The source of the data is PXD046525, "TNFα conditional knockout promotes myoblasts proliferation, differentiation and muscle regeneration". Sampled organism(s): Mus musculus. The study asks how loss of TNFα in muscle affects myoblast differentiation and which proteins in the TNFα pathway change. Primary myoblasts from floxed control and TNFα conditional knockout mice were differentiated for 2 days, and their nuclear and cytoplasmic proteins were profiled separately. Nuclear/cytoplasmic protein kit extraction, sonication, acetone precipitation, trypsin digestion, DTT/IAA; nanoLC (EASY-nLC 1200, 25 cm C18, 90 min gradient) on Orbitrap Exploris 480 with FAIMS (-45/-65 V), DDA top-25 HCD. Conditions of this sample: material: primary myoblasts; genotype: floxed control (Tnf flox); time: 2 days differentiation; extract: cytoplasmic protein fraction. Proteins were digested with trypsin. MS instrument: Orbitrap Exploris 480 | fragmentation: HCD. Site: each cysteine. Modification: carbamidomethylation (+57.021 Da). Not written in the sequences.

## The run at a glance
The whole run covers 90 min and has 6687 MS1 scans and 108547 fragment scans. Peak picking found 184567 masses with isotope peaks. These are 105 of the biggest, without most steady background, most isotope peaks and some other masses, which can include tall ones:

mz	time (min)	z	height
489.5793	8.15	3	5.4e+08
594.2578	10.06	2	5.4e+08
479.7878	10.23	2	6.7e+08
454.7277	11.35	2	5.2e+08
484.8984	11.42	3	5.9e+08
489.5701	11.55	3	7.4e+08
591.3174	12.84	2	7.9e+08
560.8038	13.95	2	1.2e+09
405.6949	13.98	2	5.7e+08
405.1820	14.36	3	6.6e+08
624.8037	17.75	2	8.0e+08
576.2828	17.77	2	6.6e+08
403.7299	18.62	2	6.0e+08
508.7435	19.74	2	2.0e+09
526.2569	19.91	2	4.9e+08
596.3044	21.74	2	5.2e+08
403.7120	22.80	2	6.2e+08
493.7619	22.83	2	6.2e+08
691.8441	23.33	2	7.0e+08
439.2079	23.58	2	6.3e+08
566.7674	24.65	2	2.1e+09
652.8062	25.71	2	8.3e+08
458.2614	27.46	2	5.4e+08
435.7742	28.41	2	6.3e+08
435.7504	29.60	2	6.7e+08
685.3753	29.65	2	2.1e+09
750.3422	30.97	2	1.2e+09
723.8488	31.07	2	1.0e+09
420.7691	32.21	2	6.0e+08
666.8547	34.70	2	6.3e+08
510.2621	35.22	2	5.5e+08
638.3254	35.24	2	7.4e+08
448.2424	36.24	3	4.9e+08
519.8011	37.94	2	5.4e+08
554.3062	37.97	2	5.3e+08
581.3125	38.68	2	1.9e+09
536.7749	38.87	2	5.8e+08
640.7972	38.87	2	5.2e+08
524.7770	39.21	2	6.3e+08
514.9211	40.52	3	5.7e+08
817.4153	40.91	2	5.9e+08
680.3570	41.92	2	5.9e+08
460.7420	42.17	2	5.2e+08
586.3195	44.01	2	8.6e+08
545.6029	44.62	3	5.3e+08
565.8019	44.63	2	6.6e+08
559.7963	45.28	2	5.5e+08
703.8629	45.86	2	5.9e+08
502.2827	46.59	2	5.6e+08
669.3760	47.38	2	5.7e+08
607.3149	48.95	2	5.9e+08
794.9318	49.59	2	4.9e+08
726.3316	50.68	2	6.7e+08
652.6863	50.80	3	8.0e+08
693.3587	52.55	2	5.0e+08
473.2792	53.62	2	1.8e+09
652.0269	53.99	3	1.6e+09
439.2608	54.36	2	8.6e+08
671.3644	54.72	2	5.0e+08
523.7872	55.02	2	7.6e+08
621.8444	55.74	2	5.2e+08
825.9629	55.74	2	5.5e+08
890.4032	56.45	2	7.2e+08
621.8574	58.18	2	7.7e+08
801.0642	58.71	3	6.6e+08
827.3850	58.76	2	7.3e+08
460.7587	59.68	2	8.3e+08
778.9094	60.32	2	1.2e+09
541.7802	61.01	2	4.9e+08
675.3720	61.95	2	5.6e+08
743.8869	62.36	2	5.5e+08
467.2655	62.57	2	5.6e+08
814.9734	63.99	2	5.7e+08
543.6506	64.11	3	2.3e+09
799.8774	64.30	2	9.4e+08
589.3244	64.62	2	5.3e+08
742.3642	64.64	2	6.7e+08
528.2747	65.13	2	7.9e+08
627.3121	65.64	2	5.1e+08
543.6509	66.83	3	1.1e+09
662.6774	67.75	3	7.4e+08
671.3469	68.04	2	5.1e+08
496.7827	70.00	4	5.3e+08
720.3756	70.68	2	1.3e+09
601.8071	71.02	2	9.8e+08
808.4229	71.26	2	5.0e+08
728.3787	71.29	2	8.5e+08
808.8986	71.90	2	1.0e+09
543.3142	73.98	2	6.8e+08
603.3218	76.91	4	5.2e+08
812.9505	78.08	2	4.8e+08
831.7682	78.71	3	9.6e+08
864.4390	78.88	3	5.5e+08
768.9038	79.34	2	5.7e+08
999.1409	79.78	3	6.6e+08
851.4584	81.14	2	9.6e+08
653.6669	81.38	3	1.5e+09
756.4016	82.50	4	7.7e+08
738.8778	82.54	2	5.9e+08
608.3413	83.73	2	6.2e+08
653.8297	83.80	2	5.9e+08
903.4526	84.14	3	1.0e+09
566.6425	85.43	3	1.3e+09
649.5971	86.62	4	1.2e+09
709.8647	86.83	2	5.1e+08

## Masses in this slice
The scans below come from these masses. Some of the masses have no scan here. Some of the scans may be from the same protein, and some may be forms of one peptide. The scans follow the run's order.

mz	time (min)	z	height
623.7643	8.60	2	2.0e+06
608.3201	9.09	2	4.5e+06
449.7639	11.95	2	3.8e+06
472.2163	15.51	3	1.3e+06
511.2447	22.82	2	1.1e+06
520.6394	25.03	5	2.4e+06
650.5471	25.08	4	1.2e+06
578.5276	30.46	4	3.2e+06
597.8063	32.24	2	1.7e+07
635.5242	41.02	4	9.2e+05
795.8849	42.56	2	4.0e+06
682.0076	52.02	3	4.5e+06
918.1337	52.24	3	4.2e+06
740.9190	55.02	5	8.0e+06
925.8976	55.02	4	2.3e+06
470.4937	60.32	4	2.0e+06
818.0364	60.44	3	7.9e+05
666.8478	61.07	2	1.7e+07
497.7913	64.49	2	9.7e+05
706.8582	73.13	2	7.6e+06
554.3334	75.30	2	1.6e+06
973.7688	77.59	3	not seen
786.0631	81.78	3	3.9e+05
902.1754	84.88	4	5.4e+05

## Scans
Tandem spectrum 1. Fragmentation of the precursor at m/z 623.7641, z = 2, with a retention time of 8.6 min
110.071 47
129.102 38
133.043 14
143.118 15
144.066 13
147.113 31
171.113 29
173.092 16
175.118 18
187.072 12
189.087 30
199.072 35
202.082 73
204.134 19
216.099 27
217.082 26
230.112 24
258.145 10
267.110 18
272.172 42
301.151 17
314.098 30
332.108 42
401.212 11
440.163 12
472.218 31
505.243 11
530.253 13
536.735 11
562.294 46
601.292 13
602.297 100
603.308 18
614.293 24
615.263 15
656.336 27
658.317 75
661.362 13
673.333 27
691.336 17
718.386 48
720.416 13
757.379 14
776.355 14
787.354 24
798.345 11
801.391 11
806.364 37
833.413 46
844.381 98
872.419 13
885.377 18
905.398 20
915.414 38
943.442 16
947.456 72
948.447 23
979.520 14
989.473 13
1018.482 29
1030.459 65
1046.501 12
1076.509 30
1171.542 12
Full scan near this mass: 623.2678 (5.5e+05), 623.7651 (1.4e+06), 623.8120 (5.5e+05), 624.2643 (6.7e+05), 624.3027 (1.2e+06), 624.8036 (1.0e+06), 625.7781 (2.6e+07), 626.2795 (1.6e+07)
Interpreted peaks: 175.118 [y1 +R] | 272.172 [y2 +P] | 401.212 [y3 +E] | 530.253 [y4 +E] | 601.292 [y5 +A] | 658.317 [y6 +G] | 787.354 [y7 +E] | 844.381 [y8 +G] | 915.414 [y9 +A] | 217.082 [b2 +DT] | 332.108 [b3 +D] | 199.072 [b2-18] | 314.098 [b3-18] | 189.087 [a2]
Proposed peptides: {"DTDAGEGAEEPR": "99%"}
Protein: Nuclear factor NF-kappa-B p100 subunit (Nfkb2, Q9WTK5)
Probably co-isolated: SNVNDGVAQSTR (2+), giving 202.082 [b2] | 301.151 [b3] | 562.294 [y5] | 661.362 [y6] | 718.386 [y7] | 833.413 [y8] | 947.456 [y9]

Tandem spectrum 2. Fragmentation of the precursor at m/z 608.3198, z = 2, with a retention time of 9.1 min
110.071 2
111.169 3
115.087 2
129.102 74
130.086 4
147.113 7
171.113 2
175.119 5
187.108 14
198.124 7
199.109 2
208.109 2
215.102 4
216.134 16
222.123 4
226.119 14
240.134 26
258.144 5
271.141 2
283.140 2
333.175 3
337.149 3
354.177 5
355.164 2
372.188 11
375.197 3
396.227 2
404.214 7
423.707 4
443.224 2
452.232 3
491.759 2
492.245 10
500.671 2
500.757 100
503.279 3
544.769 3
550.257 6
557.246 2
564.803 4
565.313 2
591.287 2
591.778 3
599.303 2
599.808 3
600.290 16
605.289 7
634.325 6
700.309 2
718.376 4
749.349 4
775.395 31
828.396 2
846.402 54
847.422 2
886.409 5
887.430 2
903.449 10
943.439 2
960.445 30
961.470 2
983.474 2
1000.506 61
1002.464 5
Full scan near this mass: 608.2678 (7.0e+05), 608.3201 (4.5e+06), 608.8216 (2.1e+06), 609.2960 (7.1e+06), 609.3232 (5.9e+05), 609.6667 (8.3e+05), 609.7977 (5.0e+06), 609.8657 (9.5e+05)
Interpreted peaks: 175.119 [y1 +R] | 375.197 [y3 +AE] | 605.289 [y5 +TE] | 718.376 [y6 +L] | 775.395 [y7 +G] | 903.449 [y8 +Q] | 452.232 [y8^2] | 1000.506 [y9 +P] | 500.757 [y9^2] | 564.803 [y10^2 +K] | 216.134 [b2 +SK] | 443.224 [y8-18^2] | 983.474 [y9-17] | 492.245 [y9-17^2] | 198.124 [b2-18] | 199.109 [b2-17] | 599.808 [p-17^2] | 171.113 [int GL] | 226.119 [int PQ] | 283.140 [int PQG] | 396.227 [int PQGL]
Proposed peptides: {"SKPQGLTEAER": "99%"}
Protein: Nuclear factor NF-kappa-B p100 subunit (Nfkb2, Q9WTK5)
Probably co-isolated: EKNPDMVAGEK (2+), giving 147.113 [y1] | 258.144 [b2] | 333.175 [y3] | 372.188 [b3] | 404.214 [y4] | 503.279 [y5] | 634.325 [y6] | 749.349 [y7] | 846.402 [y8] | 960.445 [y9]

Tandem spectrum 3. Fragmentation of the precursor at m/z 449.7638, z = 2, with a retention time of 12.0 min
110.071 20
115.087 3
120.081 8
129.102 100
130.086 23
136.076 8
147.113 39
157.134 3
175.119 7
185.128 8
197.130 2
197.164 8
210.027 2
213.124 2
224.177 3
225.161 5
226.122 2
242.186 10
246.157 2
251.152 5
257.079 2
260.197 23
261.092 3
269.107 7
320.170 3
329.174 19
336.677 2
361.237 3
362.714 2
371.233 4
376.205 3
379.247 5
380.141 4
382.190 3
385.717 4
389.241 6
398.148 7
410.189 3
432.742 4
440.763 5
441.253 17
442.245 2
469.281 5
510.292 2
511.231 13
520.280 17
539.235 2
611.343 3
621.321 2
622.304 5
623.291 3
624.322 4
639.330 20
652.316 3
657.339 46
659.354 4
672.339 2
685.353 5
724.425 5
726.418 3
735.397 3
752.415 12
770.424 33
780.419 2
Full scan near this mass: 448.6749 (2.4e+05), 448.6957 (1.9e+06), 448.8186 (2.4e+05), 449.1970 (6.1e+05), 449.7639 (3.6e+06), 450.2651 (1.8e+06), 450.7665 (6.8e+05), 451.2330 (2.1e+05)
Interpreted peaks: 147.113 [y1 +K] | 260.197 [y2 +L] | 389.241 [y3 +E] | 520.280 [y4 +M] | 657.339 [y5 +H] | 329.174 [y5^2] | 770.424 [y6 +L] | 385.717 [y6^2] | 242.186 [b2 +KL] | 379.247 [b3 +H] | 510.292 [b4 +M] | 639.330 [b5 +E] | 320.170 [b5^2] | 752.415 [b6 +L] | 129.102 [y1-18] | 130.086 [y1-17] | 371.233 [y3-18] | 224.177 [b2-18] | 225.161 [b2-17] | 361.237 [b3-18] | 621.321 [b5-18] | 622.304 [b5-17] | 440.763 [p-18^2] | 441.253 [p-17^2] | 251.152 [int LH] | 261.092 [int ME] | 269.107 [int HM] | 380.141 [int HME-18] | 382.190 [int LHM] | 398.148 [int HME] | 511.231 [int LHME] | 110.071 [immonium H]
Proposed peptides: {"KLHMELK": "99%"}
Protein: Rho-associated protein kinase 2 (Rock2, P70336)

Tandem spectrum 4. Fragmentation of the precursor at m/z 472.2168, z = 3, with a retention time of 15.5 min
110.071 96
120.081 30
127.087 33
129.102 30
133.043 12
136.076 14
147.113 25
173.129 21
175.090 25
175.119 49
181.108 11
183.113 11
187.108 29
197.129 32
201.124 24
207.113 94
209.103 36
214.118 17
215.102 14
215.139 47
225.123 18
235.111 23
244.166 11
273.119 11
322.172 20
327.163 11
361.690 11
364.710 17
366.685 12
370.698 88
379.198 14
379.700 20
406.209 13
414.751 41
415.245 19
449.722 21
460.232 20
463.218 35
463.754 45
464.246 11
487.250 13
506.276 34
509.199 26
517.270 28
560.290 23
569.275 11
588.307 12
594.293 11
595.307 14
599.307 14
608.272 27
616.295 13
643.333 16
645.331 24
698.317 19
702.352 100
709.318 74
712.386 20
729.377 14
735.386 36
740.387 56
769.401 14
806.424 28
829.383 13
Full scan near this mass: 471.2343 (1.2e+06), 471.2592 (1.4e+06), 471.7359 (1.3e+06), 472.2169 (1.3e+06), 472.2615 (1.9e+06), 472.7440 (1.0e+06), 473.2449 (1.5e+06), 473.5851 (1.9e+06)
Interpreted peaks: 175.119 [y1 +R] | 569.275 [y4 +EHQ] | 698.317 [y5 +E] | 406.209 [y6^2 +L] | 449.722 [y7^2 +S] | 110.071 [immonium H] | 133.043 [immonium C(cam)]
Proposed peptides: {"QDCISLEEHQR": "90%"}
Protein: E3 ubiquitin-protein ligase DTX3L (Dtx3l, Q3UIR3)

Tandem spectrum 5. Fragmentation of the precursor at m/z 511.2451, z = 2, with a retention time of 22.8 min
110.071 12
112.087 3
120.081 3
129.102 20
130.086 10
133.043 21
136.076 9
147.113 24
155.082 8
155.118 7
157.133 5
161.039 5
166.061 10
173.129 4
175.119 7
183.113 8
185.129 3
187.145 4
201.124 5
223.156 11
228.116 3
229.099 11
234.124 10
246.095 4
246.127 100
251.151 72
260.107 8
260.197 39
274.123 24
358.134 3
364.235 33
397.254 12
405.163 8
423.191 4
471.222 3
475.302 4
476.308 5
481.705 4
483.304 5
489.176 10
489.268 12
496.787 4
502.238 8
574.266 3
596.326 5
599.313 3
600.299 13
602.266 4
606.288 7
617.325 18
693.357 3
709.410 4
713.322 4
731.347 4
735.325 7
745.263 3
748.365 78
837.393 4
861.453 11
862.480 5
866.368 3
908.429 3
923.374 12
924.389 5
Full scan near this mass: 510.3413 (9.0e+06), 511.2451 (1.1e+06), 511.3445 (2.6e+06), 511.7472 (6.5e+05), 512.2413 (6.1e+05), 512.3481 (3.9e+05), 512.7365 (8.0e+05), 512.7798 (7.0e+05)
Interpreted peaks: 147.113 [y1 +K] | 260.197 [y2 +L] | 489.268 [y4 +ND] | 617.325 [y5 +Q] | 748.365 [y6 +M] | 861.453 [y7 +L] | 274.123 [b2 +CL] | 405.163 [b3 +M] | 129.102 [y1-18] | 130.086 [y1-17] | 599.313 [y5-18] | 600.299 [y5-17] | 731.347 [y6-17] | 745.263 [b6-17] | 133.043 [a1] | 246.127 [a2] | 502.238 [p-18^2] | 260.107 [int MQ] | 358.134 [int QND] | 471.222 [int QNDL] | 489.176 [int MQND]
Proposed peptides: {"CLMQNDLK": "99%"}
Protein: Rho-associated protein kinase 2 (Rock2, P70336)

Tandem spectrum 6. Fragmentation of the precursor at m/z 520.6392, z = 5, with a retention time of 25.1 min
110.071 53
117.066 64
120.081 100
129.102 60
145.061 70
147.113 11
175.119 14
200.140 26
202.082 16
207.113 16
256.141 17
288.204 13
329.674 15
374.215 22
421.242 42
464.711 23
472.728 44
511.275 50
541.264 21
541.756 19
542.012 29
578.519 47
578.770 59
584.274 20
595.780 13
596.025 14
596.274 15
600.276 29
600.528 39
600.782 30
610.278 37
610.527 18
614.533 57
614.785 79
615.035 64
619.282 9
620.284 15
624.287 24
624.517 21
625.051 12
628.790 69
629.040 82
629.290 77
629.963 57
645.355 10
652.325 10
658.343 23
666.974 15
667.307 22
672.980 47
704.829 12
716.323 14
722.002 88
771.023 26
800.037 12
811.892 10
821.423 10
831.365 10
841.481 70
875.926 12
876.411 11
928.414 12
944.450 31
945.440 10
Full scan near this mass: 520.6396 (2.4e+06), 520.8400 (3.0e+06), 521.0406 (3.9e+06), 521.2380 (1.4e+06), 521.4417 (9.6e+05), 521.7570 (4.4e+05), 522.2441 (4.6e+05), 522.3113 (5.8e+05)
Interpreted peaks: 175.119 [y1 +R] | 374.215 [y3 +AQ] | 511.275 [y4 +H] | 256.141 [y4^2] | 658.343 [y5 +F] | 329.674 [y5^2] | 704.829 [y11^2] | 541.264 [y13^3 +GR] | 584.274 [y14^3 +E] | 944.450 [y15^2 +H] | 629.963 [y15^3] | 672.980 [y16^3 +E] | 722.002 [y17^3 +F] | 771.023 [y18^3 +F] | 800.037 [y19^3 +S] | 145.061 [b2 +SG] | 202.082 [b3 +G] | 117.066 [a2] | 110.071 [immonium H] | 120.081 [immonium F]
Proposed peptides: {"SGGSFFEHEGRPLCENHFHAQR": "99%"}
Protein: Transforming growth factor beta-1-induced transcript 1 protein (Tgfb1i1, Q62219)

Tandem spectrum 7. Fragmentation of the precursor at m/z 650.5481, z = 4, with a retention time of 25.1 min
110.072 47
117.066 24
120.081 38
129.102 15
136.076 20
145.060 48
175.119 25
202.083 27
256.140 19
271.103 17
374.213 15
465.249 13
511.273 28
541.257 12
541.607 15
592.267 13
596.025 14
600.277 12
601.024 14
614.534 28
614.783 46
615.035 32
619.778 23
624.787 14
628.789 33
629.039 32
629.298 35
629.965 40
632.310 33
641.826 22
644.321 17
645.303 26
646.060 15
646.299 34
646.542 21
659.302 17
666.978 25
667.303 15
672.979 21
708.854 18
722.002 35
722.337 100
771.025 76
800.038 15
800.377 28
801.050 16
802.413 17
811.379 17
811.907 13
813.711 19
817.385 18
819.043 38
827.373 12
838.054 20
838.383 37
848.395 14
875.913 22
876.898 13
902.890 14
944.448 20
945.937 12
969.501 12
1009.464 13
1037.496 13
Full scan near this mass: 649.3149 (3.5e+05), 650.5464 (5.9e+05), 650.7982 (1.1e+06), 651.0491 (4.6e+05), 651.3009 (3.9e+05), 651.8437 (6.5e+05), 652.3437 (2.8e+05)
Same neutral mass as scan 6, in a different charge state and at about the same time. The peaks in common include scan 6's y4, y4^2, y15^2, y15^3, y16^3, y17^3, y18^3 and y19^3.
Interpreted peaks: 175.119 [y1 +R] | 374.213 [y3 +AQ] | 511.273 [y4 +H] | 256.140 [y4^2] | 875.913 [y14^2] | 944.448 [y15^2 +H] | 629.965 [y15^3] | 672.979 [y16^3 +E] | 722.002 [y17^3 +F] | 771.025 [y18^3 +F] | 800.038 [y19^3 +S] | 600.277 [y19^4] | 819.043 [y20^3 +G] | 614.534 [y20^4] | 838.054 [y21^3 +G] | 628.789 [y21^4] | 145.060 [b2 +SG] | 202.083 [b3 +G] | 902.890 [b16^2] | 271.103 [b4-18] | 117.066 [a2] | 110.072 [immonium H] | 120.081 [immonium F] | 614.783 [y20^4 13C] | 615.035 [y20^4 13C2] | 629.039 [y21^4 13C] | 800.377 [y19^3 13C] | 838.383 [y21^3 13C]
Proposed peptides: {"SGGSFFEHEGRPLCENHFHAQR": "99%"}
Protein: Transforming growth factor beta-1-induced transcript 1 protein (Tgfb1i1, Q62219)

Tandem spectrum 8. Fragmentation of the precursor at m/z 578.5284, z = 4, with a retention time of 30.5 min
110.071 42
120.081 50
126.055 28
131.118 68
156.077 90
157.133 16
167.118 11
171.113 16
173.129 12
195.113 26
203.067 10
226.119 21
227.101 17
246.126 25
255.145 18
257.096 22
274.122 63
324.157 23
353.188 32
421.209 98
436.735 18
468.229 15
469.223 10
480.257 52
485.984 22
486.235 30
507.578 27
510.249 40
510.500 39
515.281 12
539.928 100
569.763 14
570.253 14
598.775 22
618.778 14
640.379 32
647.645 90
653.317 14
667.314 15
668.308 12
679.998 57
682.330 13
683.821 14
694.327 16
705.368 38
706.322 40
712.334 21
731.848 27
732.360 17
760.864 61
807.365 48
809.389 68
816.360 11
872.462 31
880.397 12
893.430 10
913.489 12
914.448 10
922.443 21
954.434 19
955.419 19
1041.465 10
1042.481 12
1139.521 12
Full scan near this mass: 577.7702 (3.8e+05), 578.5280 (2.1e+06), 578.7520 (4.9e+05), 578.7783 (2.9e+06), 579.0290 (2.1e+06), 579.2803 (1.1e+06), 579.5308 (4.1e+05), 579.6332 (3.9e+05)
Interpreted peaks: 156.077 [y1 +H] | 255.145 [y2 +V] | 480.257 [y4 +PQ] | 705.368 [y6 +PQ] | 353.188 [y6^2] | 598.775 [y10^2] | 683.821 [y12^2 +GL] | 712.334 [y13^2 +G] | 760.864 [y14^2 +P] | 507.578 [y14^3] | 809.389 [y15^2 +P] | 539.928 [y15^3] | 922.443 [y17^2 +PE] | 647.645 [y18^3 +P] | 485.984 [y18^4] | 679.998 [y19^3 +P] | 274.122 [b2 +LC] | 468.229 [b4 +PP] | 694.327 [b6 +PE] | 510.249 [y9-17^2] | 246.126 [a2] | 167.118 [int PP-28] | 171.113 [int GL] | 195.113 [int PP] | 226.119 [int PQ] | 227.101 [int PE] | 324.157 [int PPE] | 421.209 [int PPPE] | 110.071 [immonium H] | 486.235 [y18^4 13C]
Proposed peptides: {"LCPPPEPPGGLCHGHPQPQVH": "99%"}
Protein: Nuclear factor NF-kappa-B p100 subunit (Nfkb2, Q9WTK5)

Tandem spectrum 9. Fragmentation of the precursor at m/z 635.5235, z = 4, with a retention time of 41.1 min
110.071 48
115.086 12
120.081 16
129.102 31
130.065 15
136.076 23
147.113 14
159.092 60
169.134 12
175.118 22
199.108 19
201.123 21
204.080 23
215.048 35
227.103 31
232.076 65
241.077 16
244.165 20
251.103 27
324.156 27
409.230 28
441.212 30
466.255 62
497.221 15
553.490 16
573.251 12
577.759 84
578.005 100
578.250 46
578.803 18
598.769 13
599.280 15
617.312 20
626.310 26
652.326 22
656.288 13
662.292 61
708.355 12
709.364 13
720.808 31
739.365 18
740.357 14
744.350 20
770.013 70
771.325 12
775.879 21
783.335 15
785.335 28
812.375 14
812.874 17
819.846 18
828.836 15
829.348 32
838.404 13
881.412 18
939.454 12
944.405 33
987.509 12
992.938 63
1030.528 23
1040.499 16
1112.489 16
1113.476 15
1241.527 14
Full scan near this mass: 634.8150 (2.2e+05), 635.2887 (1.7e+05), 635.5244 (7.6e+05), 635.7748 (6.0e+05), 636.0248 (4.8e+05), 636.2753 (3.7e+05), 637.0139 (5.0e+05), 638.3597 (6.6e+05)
Interpreted peaks: 175.118 [y1 +R] | 409.230 [y3 +PH] | 466.255 [y4 +G] | 652.326 [y5 +W] | 739.365 [y6 +S] | 1241.527 [y10] | 944.405 [y15^2] | 992.938 [y16^2 +P] | 662.292 [y16^3] | 770.013 [y19^3 +PPE] | 577.759 [y19^4] | 232.076 [b2 +AC] | 1112.489 [b10] | 204.080 [a2] | 324.156 [int PPE] | 744.350 [int PPPEHW] | 110.071 [immonium H] | 159.092 [immonium W] | 578.005 [y19^4 13C]
Proposed peptides: {"ACPPEPPPEHWEEDESWGPHR": "99%"}
Protein: Beta-1,4-galactosyltransferase 7 (B4galt7, Q8R087)

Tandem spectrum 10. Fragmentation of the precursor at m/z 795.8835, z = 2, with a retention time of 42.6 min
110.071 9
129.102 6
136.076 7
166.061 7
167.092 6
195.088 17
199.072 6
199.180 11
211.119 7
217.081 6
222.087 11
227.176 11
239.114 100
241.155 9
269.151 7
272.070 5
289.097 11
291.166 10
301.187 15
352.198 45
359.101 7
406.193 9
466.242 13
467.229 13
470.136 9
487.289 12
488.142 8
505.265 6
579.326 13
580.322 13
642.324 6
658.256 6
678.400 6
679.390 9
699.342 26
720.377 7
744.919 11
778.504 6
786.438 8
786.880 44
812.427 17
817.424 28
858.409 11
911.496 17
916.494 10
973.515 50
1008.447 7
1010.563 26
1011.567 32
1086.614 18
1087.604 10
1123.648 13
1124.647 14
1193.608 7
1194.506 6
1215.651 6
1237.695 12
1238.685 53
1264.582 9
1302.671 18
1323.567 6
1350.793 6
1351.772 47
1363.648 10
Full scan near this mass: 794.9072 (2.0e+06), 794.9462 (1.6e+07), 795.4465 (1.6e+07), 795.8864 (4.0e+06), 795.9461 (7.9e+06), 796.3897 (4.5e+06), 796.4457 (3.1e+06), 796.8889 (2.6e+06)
Interpreted peaks: 301.187 [y3 +GPK] | 487.289 [y5 +SV] | 817.424 [y8 +CAV] | 916.494 [y9 +V] | 973.515 [y10 +G] | 1215.651 [y12 +EL] | 1302.671 [y13 +S] | 289.097 [b2 +QC] | 129.102 [y1-18] | 272.070 [b2-17] | 359.101 [b3-17] | 488.142 [b4-17] | 658.256 [b6-17] | 786.880 [p-18^2]
Proposed peptides: {"QCSELGVCAVSVGPK": "99%"}
Protein: Nuclear factor NF-kappa-B p100 subunit (Nfkb2, Q9WTK5)

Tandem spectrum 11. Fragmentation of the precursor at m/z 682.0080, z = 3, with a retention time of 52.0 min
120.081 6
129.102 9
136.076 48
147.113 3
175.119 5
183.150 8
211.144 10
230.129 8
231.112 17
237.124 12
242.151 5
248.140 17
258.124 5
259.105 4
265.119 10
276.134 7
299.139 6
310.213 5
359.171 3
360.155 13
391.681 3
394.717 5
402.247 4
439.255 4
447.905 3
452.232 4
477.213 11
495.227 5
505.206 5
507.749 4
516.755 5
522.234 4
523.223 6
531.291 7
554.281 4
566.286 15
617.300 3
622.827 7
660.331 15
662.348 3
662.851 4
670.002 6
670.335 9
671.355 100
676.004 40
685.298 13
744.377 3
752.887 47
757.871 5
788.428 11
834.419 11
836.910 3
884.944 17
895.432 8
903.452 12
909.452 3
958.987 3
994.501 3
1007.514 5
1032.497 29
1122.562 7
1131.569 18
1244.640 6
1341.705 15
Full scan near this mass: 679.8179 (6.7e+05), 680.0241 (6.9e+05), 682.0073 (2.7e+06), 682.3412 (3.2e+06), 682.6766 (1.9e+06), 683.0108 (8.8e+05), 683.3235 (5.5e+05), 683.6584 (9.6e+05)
Interpreted peaks: 175.119 [y1 +R] | 402.247 [y3 +VQ] | 531.291 [y4 +E] | 660.331 [y5 +E] | 788.428 [y6 +K] | 394.717 [y6^2] | 903.452 [y7 +D] | 452.232 [y7^2] | 1032.497 [y8 +E] | 516.755 [y8^2] | 1131.569 [y9 +V] | 566.286 [y9^2] | 1244.640 [y10 +L] | 622.827 [y10^2] | 1341.705 [y11 +P] | 671.355 [y11^2] | 752.887 [y12^2 +Y] | 834.419 [y13^2 +Y] | 884.944 [y14^2 +T] | 276.134 [b2 +QF] | 507.749 [y8-18^2] | 662.348 [y11-18^2] | 744.377 [y12-17^2] | 258.124 [b2-18] | 259.105 [b2-17] | 359.171 [b3-18] | 360.155 [b3-17] | 522.234 [b4-18] | 523.223 [b4-17] | 685.298 [b5-18] | 895.432 [b7-18] | 994.501 [b8-18] | 248.140 [a2] | 676.004 [p-18^3] | 183.150 [int PL-28] | 211.144 [int PL] | 237.124 [int TY-28] | 265.119 [int TY] | 310.213 [int PLV] | 439.255 [int PLVE] | 554.281 [int PLVED] | 120.081 [immonium F] | 136.076 [immonium Y] | 662.851 [y11-18^2 13C]
Proposed peptides: {"QFTYYPLVEDKEEVQR": "99%"}
Protein: Nuclear factor NF-kappa-B p100 subunit (Nfkb2, Q9WTK5)

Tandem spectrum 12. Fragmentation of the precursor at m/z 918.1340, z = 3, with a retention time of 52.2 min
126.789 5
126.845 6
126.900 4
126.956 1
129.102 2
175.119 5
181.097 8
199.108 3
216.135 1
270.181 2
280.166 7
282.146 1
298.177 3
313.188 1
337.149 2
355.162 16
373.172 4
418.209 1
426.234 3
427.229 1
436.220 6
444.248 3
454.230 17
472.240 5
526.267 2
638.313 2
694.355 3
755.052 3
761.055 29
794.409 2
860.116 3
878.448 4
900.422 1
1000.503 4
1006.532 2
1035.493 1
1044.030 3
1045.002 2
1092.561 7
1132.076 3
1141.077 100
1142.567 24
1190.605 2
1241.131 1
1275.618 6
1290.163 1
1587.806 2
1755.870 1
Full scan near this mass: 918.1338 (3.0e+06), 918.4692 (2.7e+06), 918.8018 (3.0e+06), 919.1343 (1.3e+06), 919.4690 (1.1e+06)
Interpreted peaks: 175.119 [y1 +R] | 1275.618 [y12] | 638.313 [y12^2] | 1587.806 [y15 +PSK] | 794.409 [y15^2] | 1755.870 [y17 +PA] | 878.448 [y17^2] | 1000.503 [y19^2 +PF] | 1044.030 [y20^2 +S] | 1092.561 [y21^2 +P] | 1141.077 [y22^2 +P] | 1190.605 [y23^2 +V] | 1241.131 [y24^2 +T] | 860.116 [y25^3 +P] | 373.172 [b4] | 472.240 [b5 +V] | 1035.493 [y20-17^2] | 1132.076 [y22-18^2] | 355.162 [b4-18] | 454.230 [b5-18] | 444.248 [a5] | 181.097 [int PT-18] | 199.108 [int PT] | 216.135 [int SK] | 280.166 [int PTV-18] | 282.146 [int PPS] | 298.177 [int PTV] | 313.188 [int PSK] | 526.267 [int PPSPF]
Proposed peptides: {"SSPTVPPSPFPAPSKPSATSATQELDR": "90%"}
Protein: Transforming growth factor beta-1-induced transcript 1 protein (Tgfb1i1, Q62219)

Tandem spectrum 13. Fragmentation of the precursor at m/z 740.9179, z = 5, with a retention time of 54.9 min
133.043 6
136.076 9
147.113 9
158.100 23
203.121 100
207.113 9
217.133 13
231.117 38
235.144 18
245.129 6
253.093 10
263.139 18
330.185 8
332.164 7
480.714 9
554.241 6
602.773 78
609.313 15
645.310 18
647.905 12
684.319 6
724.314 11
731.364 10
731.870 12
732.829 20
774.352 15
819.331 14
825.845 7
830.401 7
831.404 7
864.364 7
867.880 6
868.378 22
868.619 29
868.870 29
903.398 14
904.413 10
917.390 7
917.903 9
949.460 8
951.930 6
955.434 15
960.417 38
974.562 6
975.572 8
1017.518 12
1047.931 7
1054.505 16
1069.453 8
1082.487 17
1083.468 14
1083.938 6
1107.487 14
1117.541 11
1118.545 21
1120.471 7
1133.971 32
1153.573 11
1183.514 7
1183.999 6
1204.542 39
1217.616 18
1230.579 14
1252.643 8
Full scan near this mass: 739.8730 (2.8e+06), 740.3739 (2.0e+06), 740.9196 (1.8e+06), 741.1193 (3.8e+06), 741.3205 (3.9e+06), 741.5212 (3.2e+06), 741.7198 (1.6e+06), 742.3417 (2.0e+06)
Interpreted peaks: 645.310 [y5] | 774.352 [y6 +E] | 903.398 [y7 +E] | 960.417 [y8 +G] | 480.714 [y8^2] | 1107.487 [y9 +F] | 554.241 [y9^2] | 1204.542 [y10 +P] | 602.773 [y10^2] | 819.331 [y14^2] | 868.870 [y15^2 +V] | 231.117 [b2 +MV] | 332.164 [b3 +T] | 203.121 [a2] | 217.133 [int PF-28] | 245.129 [int PF] | 133.043 [immonium C(cam)]
Proposed peptides: {"MVTALGTHWHPEHFCCVSCGEPFGEEGFHER": "90%"}
Protein: Transforming growth factor beta-1-induced transcript 1 protein (Tgfb1i1, Q62219)

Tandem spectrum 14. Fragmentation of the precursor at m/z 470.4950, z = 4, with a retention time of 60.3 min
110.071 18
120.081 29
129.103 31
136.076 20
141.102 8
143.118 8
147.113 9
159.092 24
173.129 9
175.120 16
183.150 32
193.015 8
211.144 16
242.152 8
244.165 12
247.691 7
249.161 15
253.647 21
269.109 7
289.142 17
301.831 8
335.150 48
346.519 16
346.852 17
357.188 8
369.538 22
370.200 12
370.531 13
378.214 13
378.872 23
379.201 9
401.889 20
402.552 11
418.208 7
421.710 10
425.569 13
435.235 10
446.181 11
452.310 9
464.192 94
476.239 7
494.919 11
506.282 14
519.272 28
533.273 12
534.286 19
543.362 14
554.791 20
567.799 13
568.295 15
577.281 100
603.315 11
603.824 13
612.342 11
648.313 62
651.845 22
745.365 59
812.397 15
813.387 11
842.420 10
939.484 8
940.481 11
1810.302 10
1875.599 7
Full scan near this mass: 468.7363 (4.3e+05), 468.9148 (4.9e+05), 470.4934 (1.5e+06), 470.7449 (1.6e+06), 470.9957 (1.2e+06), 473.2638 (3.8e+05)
Interpreted peaks: 175.120 [y1 +R] | 335.150 [y2 +C] | 464.192 [y3 +E] | 577.281 [y4 +L] | 289.142 [y4^2] | 648.313 [y5 +A] | 745.365 [y6 +P] | 842.420 [y7 +P] | 421.710 [y7^2] | 939.484 [y8 +P] | 494.919 [y12^3] | 211.144 [b2 +PL] | 534.286 [b4 +WH] | 812.397 [b6 +MF] | 940.481 [b7 +K] | 519.272 [b8^2 +P] | 346.519 [b8^3] | 567.799 [b9^2 +P] | 378.872 [b9^3] | 651.845 [b11^2 +PA] | 446.181 [y3-18] | 183.150 [a2] | 269.109 [int HM] | 110.071 [immonium H] | 120.081 [immonium F] | 159.092 [immonium W] | 346.852 [b8^3 13C] | 568.295 [b9^2 13C]
Proposed peptides: {"PLWHMFKPPPALECR": "99%"}
Protein: Rho-associated protein kinase 2 (Rock2, P70336)

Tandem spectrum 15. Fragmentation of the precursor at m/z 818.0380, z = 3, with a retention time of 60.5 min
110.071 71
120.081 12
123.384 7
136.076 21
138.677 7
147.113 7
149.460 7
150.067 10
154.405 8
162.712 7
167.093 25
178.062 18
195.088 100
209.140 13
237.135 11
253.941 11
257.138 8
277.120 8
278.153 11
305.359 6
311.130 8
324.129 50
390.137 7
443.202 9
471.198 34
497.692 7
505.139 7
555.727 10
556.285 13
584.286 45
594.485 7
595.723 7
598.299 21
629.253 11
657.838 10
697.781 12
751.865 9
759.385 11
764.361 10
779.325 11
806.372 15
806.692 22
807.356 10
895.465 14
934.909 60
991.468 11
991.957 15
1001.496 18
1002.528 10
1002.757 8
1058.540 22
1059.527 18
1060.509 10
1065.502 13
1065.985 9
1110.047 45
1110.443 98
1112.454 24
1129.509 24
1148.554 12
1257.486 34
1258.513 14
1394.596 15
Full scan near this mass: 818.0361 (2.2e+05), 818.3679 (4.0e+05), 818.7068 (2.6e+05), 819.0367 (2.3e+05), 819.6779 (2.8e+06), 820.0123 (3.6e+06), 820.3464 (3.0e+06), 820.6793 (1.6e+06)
Interpreted peaks: 147.113 [y1 +K] | 278.153 [y2 +M] | 1110.443 [y9] | 555.727 [y9^2] | 1257.486 [y10 +F] | 629.253 [y10^2] | 697.781 [y11^2 +H] | 779.325 [y12^2 +Y] | 934.909 [y15^2 +PTL] | 991.468 [y16^2 +I] | 1129.509 [y18^2 +EF] | 195.088 [b2 +GH] | 324.129 [b3 +E] | 471.198 [b4 +F] | 584.286 [b5 +I] | 895.465 [b8 +PTL] | 1058.540 [b9 +Y] | 598.299 [b10^2 +H] | 764.361 [b7-18] | 167.093 [a2] | 443.202 [a4] | 556.285 [a5] | 277.120 [int EF] | 759.385 [int PTLYHF] | 110.071 [immonium H] | 120.081 [immonium F] | 136.076 [immonium Y]
Proposed peptides: {"GHEFIPTLYHFPTNCEACMK": "99%"}
Protein: Rho-associated protein kinase 2 (Rock2, P70336)

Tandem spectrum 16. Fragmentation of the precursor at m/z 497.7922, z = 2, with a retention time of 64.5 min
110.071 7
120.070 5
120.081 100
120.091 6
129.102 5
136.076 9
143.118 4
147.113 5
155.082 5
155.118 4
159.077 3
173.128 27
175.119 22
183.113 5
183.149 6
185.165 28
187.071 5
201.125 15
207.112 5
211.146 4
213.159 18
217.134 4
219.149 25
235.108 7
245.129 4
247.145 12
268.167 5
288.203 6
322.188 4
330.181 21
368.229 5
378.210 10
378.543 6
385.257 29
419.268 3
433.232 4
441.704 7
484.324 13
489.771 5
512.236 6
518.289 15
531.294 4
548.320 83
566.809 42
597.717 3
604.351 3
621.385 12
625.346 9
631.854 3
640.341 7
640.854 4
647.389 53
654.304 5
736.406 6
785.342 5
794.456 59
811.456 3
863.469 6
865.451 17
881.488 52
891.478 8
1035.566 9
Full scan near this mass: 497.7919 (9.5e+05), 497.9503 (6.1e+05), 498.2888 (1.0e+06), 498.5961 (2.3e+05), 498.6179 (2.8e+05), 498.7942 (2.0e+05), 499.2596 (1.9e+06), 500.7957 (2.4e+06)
Interpreted peaks: 175.119 [y1 +R] | 288.203 [y2 +I] | 385.257 [y3 +P] | 548.320 [y4 +Y] | 647.389 [y5 +V] | 794.456 [y6 +F] | 881.488 [y7 +S] | 201.125 [b2 +LS] | 368.229 [y3-17] | 531.294 [y4-17] | 183.113 [b2-18] | 330.181 [b3-18] | 173.128 [a2] | 183.149 [int PI-28] | 207.112 [int SF-28] | 211.146 [int PI] | 219.149 [int FV-28] | 235.108 [int SF] | 247.145 [int FV] | 120.081 [immonium F] | 136.076 [immonium Y]
Proposed peptides: {"LSFVYPIR": "99%"}
Protein: Long-chain fatty acid transport protein 4 (Slc27a4, Q91VE0)

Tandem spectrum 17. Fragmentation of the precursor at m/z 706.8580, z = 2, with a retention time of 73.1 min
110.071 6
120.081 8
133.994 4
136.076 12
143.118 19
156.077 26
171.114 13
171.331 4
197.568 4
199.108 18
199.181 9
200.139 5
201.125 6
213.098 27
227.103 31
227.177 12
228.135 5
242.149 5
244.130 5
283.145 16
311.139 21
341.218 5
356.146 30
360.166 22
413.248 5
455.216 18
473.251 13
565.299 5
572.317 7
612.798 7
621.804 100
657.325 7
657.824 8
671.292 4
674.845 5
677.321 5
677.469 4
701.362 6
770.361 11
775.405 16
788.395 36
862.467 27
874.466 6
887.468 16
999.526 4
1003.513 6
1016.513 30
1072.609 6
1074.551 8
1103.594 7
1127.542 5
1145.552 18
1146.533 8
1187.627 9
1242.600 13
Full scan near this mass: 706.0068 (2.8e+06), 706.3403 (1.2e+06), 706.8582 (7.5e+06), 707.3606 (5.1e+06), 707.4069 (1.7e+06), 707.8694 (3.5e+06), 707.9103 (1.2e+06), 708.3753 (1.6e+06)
Interpreted peaks: 156.077 [y1 +H] | 213.098 [y2 +G] | 360.166 [y3 +F] | 473.251 [y4 +I] | 572.317 [y5 +V] | 701.362 [y6 +E] | 788.395 [y7 +S] | 887.468 [y8 +V] | 1016.513 [y9 +E] | 1145.552 [y10 +E] | 1242.600 [y11 +P] | 621.804 [y11^2] | 657.325 [y12^2 +A] | 171.114 [b2 +VA] | 1127.542 [y10-18] | 612.798 [y11-18^2] | 143.118 [a2] | 199.108 [int PE-28] | 227.103 [int PE] | 356.146 [int PEE] | 455.216 [int PEEV] | 671.292 [int PEEVSE] | 110.071 [immonium H] | 120.081 [immonium F] | 657.824 [y12^2 13C]
Proposed peptides: {"VAPEEVSEVIFGH": "99%"}
Protein: Acetyl-CoA acetyltransferase, cytosolic (Acat2, Q8CAY6)

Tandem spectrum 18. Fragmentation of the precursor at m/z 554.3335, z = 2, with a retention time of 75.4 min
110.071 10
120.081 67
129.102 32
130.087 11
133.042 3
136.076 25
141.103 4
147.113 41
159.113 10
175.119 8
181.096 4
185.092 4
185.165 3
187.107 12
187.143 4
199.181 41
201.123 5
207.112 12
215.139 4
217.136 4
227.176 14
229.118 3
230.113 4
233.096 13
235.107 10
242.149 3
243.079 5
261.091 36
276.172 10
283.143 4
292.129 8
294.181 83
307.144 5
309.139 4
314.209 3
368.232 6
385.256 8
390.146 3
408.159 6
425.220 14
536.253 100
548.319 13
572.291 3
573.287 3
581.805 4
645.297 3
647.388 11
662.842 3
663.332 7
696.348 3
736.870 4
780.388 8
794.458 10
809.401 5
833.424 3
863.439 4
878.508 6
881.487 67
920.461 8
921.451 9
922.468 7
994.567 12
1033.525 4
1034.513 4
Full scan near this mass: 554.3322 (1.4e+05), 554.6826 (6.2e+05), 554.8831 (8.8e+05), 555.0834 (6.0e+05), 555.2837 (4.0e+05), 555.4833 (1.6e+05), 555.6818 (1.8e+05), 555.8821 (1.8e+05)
Compared with scan 16, this peptide measures about 113.08 Da heavier. Recurring here: that scan's y1, y3, y4, y5, y6 and y7. Moved by the same mass: scan 16's b2 to 314.209 (b3 here).
Interpreted peaks: 175.119 [y1 +R] | 385.256 [y3 +PI] | 548.319 [y4 +Y] | 647.388 [y5 +V] | 794.458 [y6 +F] | 881.487 [y7 +S] | 994.567 [y8 +L] | 227.176 [b2 +IL] | 314.209 [b3 +S] | 368.232 [y3-17] | 199.181 [a2] | 120.081 [immonium F] | 136.076 [immonium Y]
Proposed peptides: {"ILSFVYPIR": "99%"}
Protein: Long-chain fatty acid transport protein 4 (Slc27a4, Q91VE0)

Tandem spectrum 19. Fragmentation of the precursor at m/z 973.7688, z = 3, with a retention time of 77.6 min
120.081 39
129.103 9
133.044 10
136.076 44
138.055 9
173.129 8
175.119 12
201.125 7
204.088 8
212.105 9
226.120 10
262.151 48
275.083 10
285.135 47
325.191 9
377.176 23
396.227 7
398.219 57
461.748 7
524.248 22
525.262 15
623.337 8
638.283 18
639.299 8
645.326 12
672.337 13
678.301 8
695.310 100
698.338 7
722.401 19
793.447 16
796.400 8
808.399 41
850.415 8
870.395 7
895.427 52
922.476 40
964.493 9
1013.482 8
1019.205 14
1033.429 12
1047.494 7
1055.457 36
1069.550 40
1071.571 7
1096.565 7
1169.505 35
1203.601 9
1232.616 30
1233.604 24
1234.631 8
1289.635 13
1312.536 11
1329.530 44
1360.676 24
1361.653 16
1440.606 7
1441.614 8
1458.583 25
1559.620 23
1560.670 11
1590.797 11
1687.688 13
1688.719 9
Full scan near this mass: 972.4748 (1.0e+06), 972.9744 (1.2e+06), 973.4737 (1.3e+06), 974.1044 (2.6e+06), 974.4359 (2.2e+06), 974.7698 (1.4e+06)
Interpreted peaks: 175.119 [y1 +R] | 262.151 [y2 +S] | 377.176 [y3 +D] | 524.248 [y4 +F] | 638.283 [y5 +N] | 695.310 [y6 +G] | 808.399 [y7 +L] | 895.427 [y8 +S] | 1055.457 [y9 +C] | 1169.505 [y10 +N] | 1329.530 [y11 +C] | 1458.583 [y12 +E] | 1559.620 [y13 +T] | 1687.688 [y15 +GA] | 285.135 [b2 +FH] | 398.219 [b3 +I] | 623.337 [b5 +PQ] | 722.401 [b6 +V] | 793.447 [b7 +A] | 922.476 [b8 +E] | 461.748 [b8^2] | 1069.550 [b9 +F] | 1232.616 [b10 +Y] | 1289.635 [b11 +G] | 645.326 [b11^2] | 1360.676 [b12 +A] | 672.337 [b12-17^2] | 173.129 [int SL-28] | 201.125 [int SL] | 226.120 [int PQ] | 275.083 [int CN] | 325.191 [int PQV] | 396.227 [int PQVA] | 120.081 [immonium F] | 133.044 [immonium C(cam)] | 136.076 [immonium Y]
Proposed peptides: {"FHIPQVAEFYGATECNCSLGNFDSR": "99%"}
Protein: Long-chain fatty acid transport protein 4 (Slc27a4, Q91VE0)

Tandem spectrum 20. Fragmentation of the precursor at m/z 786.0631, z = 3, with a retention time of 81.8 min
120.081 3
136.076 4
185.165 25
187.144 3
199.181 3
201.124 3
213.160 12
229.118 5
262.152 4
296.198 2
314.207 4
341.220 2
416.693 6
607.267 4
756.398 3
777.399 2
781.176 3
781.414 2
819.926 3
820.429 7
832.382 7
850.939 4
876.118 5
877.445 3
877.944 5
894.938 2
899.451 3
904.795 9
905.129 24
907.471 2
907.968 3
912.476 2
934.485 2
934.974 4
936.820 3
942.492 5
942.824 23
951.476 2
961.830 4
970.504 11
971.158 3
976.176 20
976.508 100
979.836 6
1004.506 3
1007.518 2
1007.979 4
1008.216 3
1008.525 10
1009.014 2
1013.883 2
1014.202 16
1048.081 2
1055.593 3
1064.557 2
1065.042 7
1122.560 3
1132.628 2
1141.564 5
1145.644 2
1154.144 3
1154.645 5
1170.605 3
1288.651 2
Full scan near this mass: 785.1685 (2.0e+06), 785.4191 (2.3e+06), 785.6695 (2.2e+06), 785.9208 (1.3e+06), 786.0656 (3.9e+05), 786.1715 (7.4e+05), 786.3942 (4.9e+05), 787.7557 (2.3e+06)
Interpreted peaks: 1004.506 [y9] | 1141.564 [y10 +H] | 777.399 [y14^2] | 850.939 [y15^2 +F] | 907.471 [y16^2 +L] | 1064.557 [y20^2] | 229.118 [b2 +LD] | 934.485 [y17-17^2] | 201.124 [a2] | 120.081 [immonium F] | 907.968 [y16^2 13C]
Proposed peptides: {"LDAGDALFVEAIHTDTDNLGIR": "90%"}
Protein: Phospholipase A1 member A (Pla1a, Q8VI78)

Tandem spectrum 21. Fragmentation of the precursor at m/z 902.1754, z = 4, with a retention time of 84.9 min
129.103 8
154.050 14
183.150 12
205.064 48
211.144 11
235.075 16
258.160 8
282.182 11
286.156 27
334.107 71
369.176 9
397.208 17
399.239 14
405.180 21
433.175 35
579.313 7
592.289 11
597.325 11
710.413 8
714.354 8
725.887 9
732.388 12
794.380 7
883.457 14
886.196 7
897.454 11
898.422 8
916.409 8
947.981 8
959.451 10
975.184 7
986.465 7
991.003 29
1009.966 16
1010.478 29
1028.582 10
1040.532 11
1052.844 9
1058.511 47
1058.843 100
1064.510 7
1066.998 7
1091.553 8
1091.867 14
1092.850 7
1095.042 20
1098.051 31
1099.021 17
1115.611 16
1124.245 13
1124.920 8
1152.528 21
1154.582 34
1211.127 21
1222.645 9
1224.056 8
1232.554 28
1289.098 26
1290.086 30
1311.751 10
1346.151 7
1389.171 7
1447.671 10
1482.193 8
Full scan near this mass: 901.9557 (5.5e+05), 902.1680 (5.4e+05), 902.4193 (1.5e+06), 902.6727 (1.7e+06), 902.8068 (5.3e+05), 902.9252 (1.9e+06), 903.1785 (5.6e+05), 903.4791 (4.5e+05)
Interpreted peaks: 732.388 [y7] | 959.451 [y17^2] | 1009.966 [y18^2 +T] | 1232.554 [y22^2] | 1289.098 [y23^2 +L] | 1482.193 [y27^2] | 1058.511 [y29^3 +PL] | 205.064 [b2 +M(ox)G] | 334.107 [b3 +E] | 433.175 [b4 +V] | 714.354 [b7 +PLA] | 916.409 [b9 +DS] | 129.103 [y1-18] | 369.176 [b4-64] | 579.313 [b6-64] | 405.180 [a4] | 282.182 [int PLA] | 397.208 [int PLAD] | 597.325 [int PLADSI] | 1058.843 [y29^3 13C]
Proposed peptides: {"M(ox)GEVPLADSILCDGLTDAFHNYHMGITAENVAK": "90%"}
Protein: Acetyl-CoA acetyltransferase, cytosolic (Acat2, Q8CAY6)

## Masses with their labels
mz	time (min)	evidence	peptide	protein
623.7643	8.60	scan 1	DTDAGEGAEEPR	Nfkb2
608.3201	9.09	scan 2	SKPQGLTEAER	Nfkb2
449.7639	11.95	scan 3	KLHMELK	Rock2
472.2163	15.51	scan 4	QDCISLEEHQR	Dtx3l
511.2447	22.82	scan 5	CLMQNDLK	Rock2
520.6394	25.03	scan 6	SGGSFFEHEGRPLCENHFHAQR	Tgfb1i1
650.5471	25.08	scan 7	SGGSFFEHEGRPLCENHFHAQR	Tgfb1i1
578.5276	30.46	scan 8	LCPPPEPPGGLCHGHPQPQVH	Nfkb2
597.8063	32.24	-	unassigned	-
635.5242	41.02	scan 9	ACPPEPPPEHWEEDESWGPHR	B4galt7
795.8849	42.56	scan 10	QCSELGVCAVSVGPK	Nfkb2
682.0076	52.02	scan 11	QFTYYPLVEDKEEVQR	Nfkb2
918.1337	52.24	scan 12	SSPTVPPSPFPAPSKPSATSATQELDR	Tgfb1i1
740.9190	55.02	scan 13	MVTALGTHWHPEHFCCVSCGEPFGEEGFHER	Tgfb1i1
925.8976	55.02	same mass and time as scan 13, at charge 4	MVTALGTHWHPEHFCCVSCGEPFGEEGFHER	Tgfb1i1
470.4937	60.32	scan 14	PLWHMFKPPPALECR	Rock2
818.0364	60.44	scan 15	GHEFIPTLYHFPTNCEACMK	Rock2
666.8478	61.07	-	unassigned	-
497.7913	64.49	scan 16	LSFVYPIR	Slc27a4
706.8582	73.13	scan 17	VAPEEVSEVIFGH	Acat2
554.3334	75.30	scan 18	ILSFVYPIR	Slc27a4
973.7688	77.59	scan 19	FHIPQVAEFYGATECNCSLGNFDSR	Slc27a4
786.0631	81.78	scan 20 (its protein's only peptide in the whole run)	LDAGDALFVEAIHTDTDNLGIR	Pla1a (rests on one peptide)
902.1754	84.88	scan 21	M(ox)GEVPLADSILCDGLTDAFHNYHMGITAENVAK	Acat2

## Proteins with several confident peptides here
- Scans 1, 2, 8, 10 and 11: 5 peptides of Nuclear factor NF-kappa-B p100 subunit (Nfkb2, Q9WTK5). These scans cover residues 113-127, 161-171, 322-337, 413-424 and 879-899 of its 899 residues.
- Scans 3, 5, 14 and 15: 4 peptides of Rho-associated protein kinase 2 (Rock2, P70336). These scans cover residues 804-811, 1065-1071 and 1260-1294 of its 1388 residues.
- Scans 6, 7, 12 and 13: 3 peptides of Transforming growth factor beta-1-induced transcript 1 protein (Tgfb1i1, Q62219). These scans cover residues 134-160, 298-328 and 380-401 of its 461 residues.
- Scans 16, 18 and 19: 3 peptides of Long-chain fatty acid transport protein 4 (Slc27a4, Q91VE0). These scans cover residues 375-399 and 409-417 of its 643 residues.
- Scans 17 and 21: 2 peptides of Acetyl-CoA acetyltransferase, cytosolic (Acat2, Q8CAY6). These scans cover residues 47-59 and 137-169 of its 397 residues.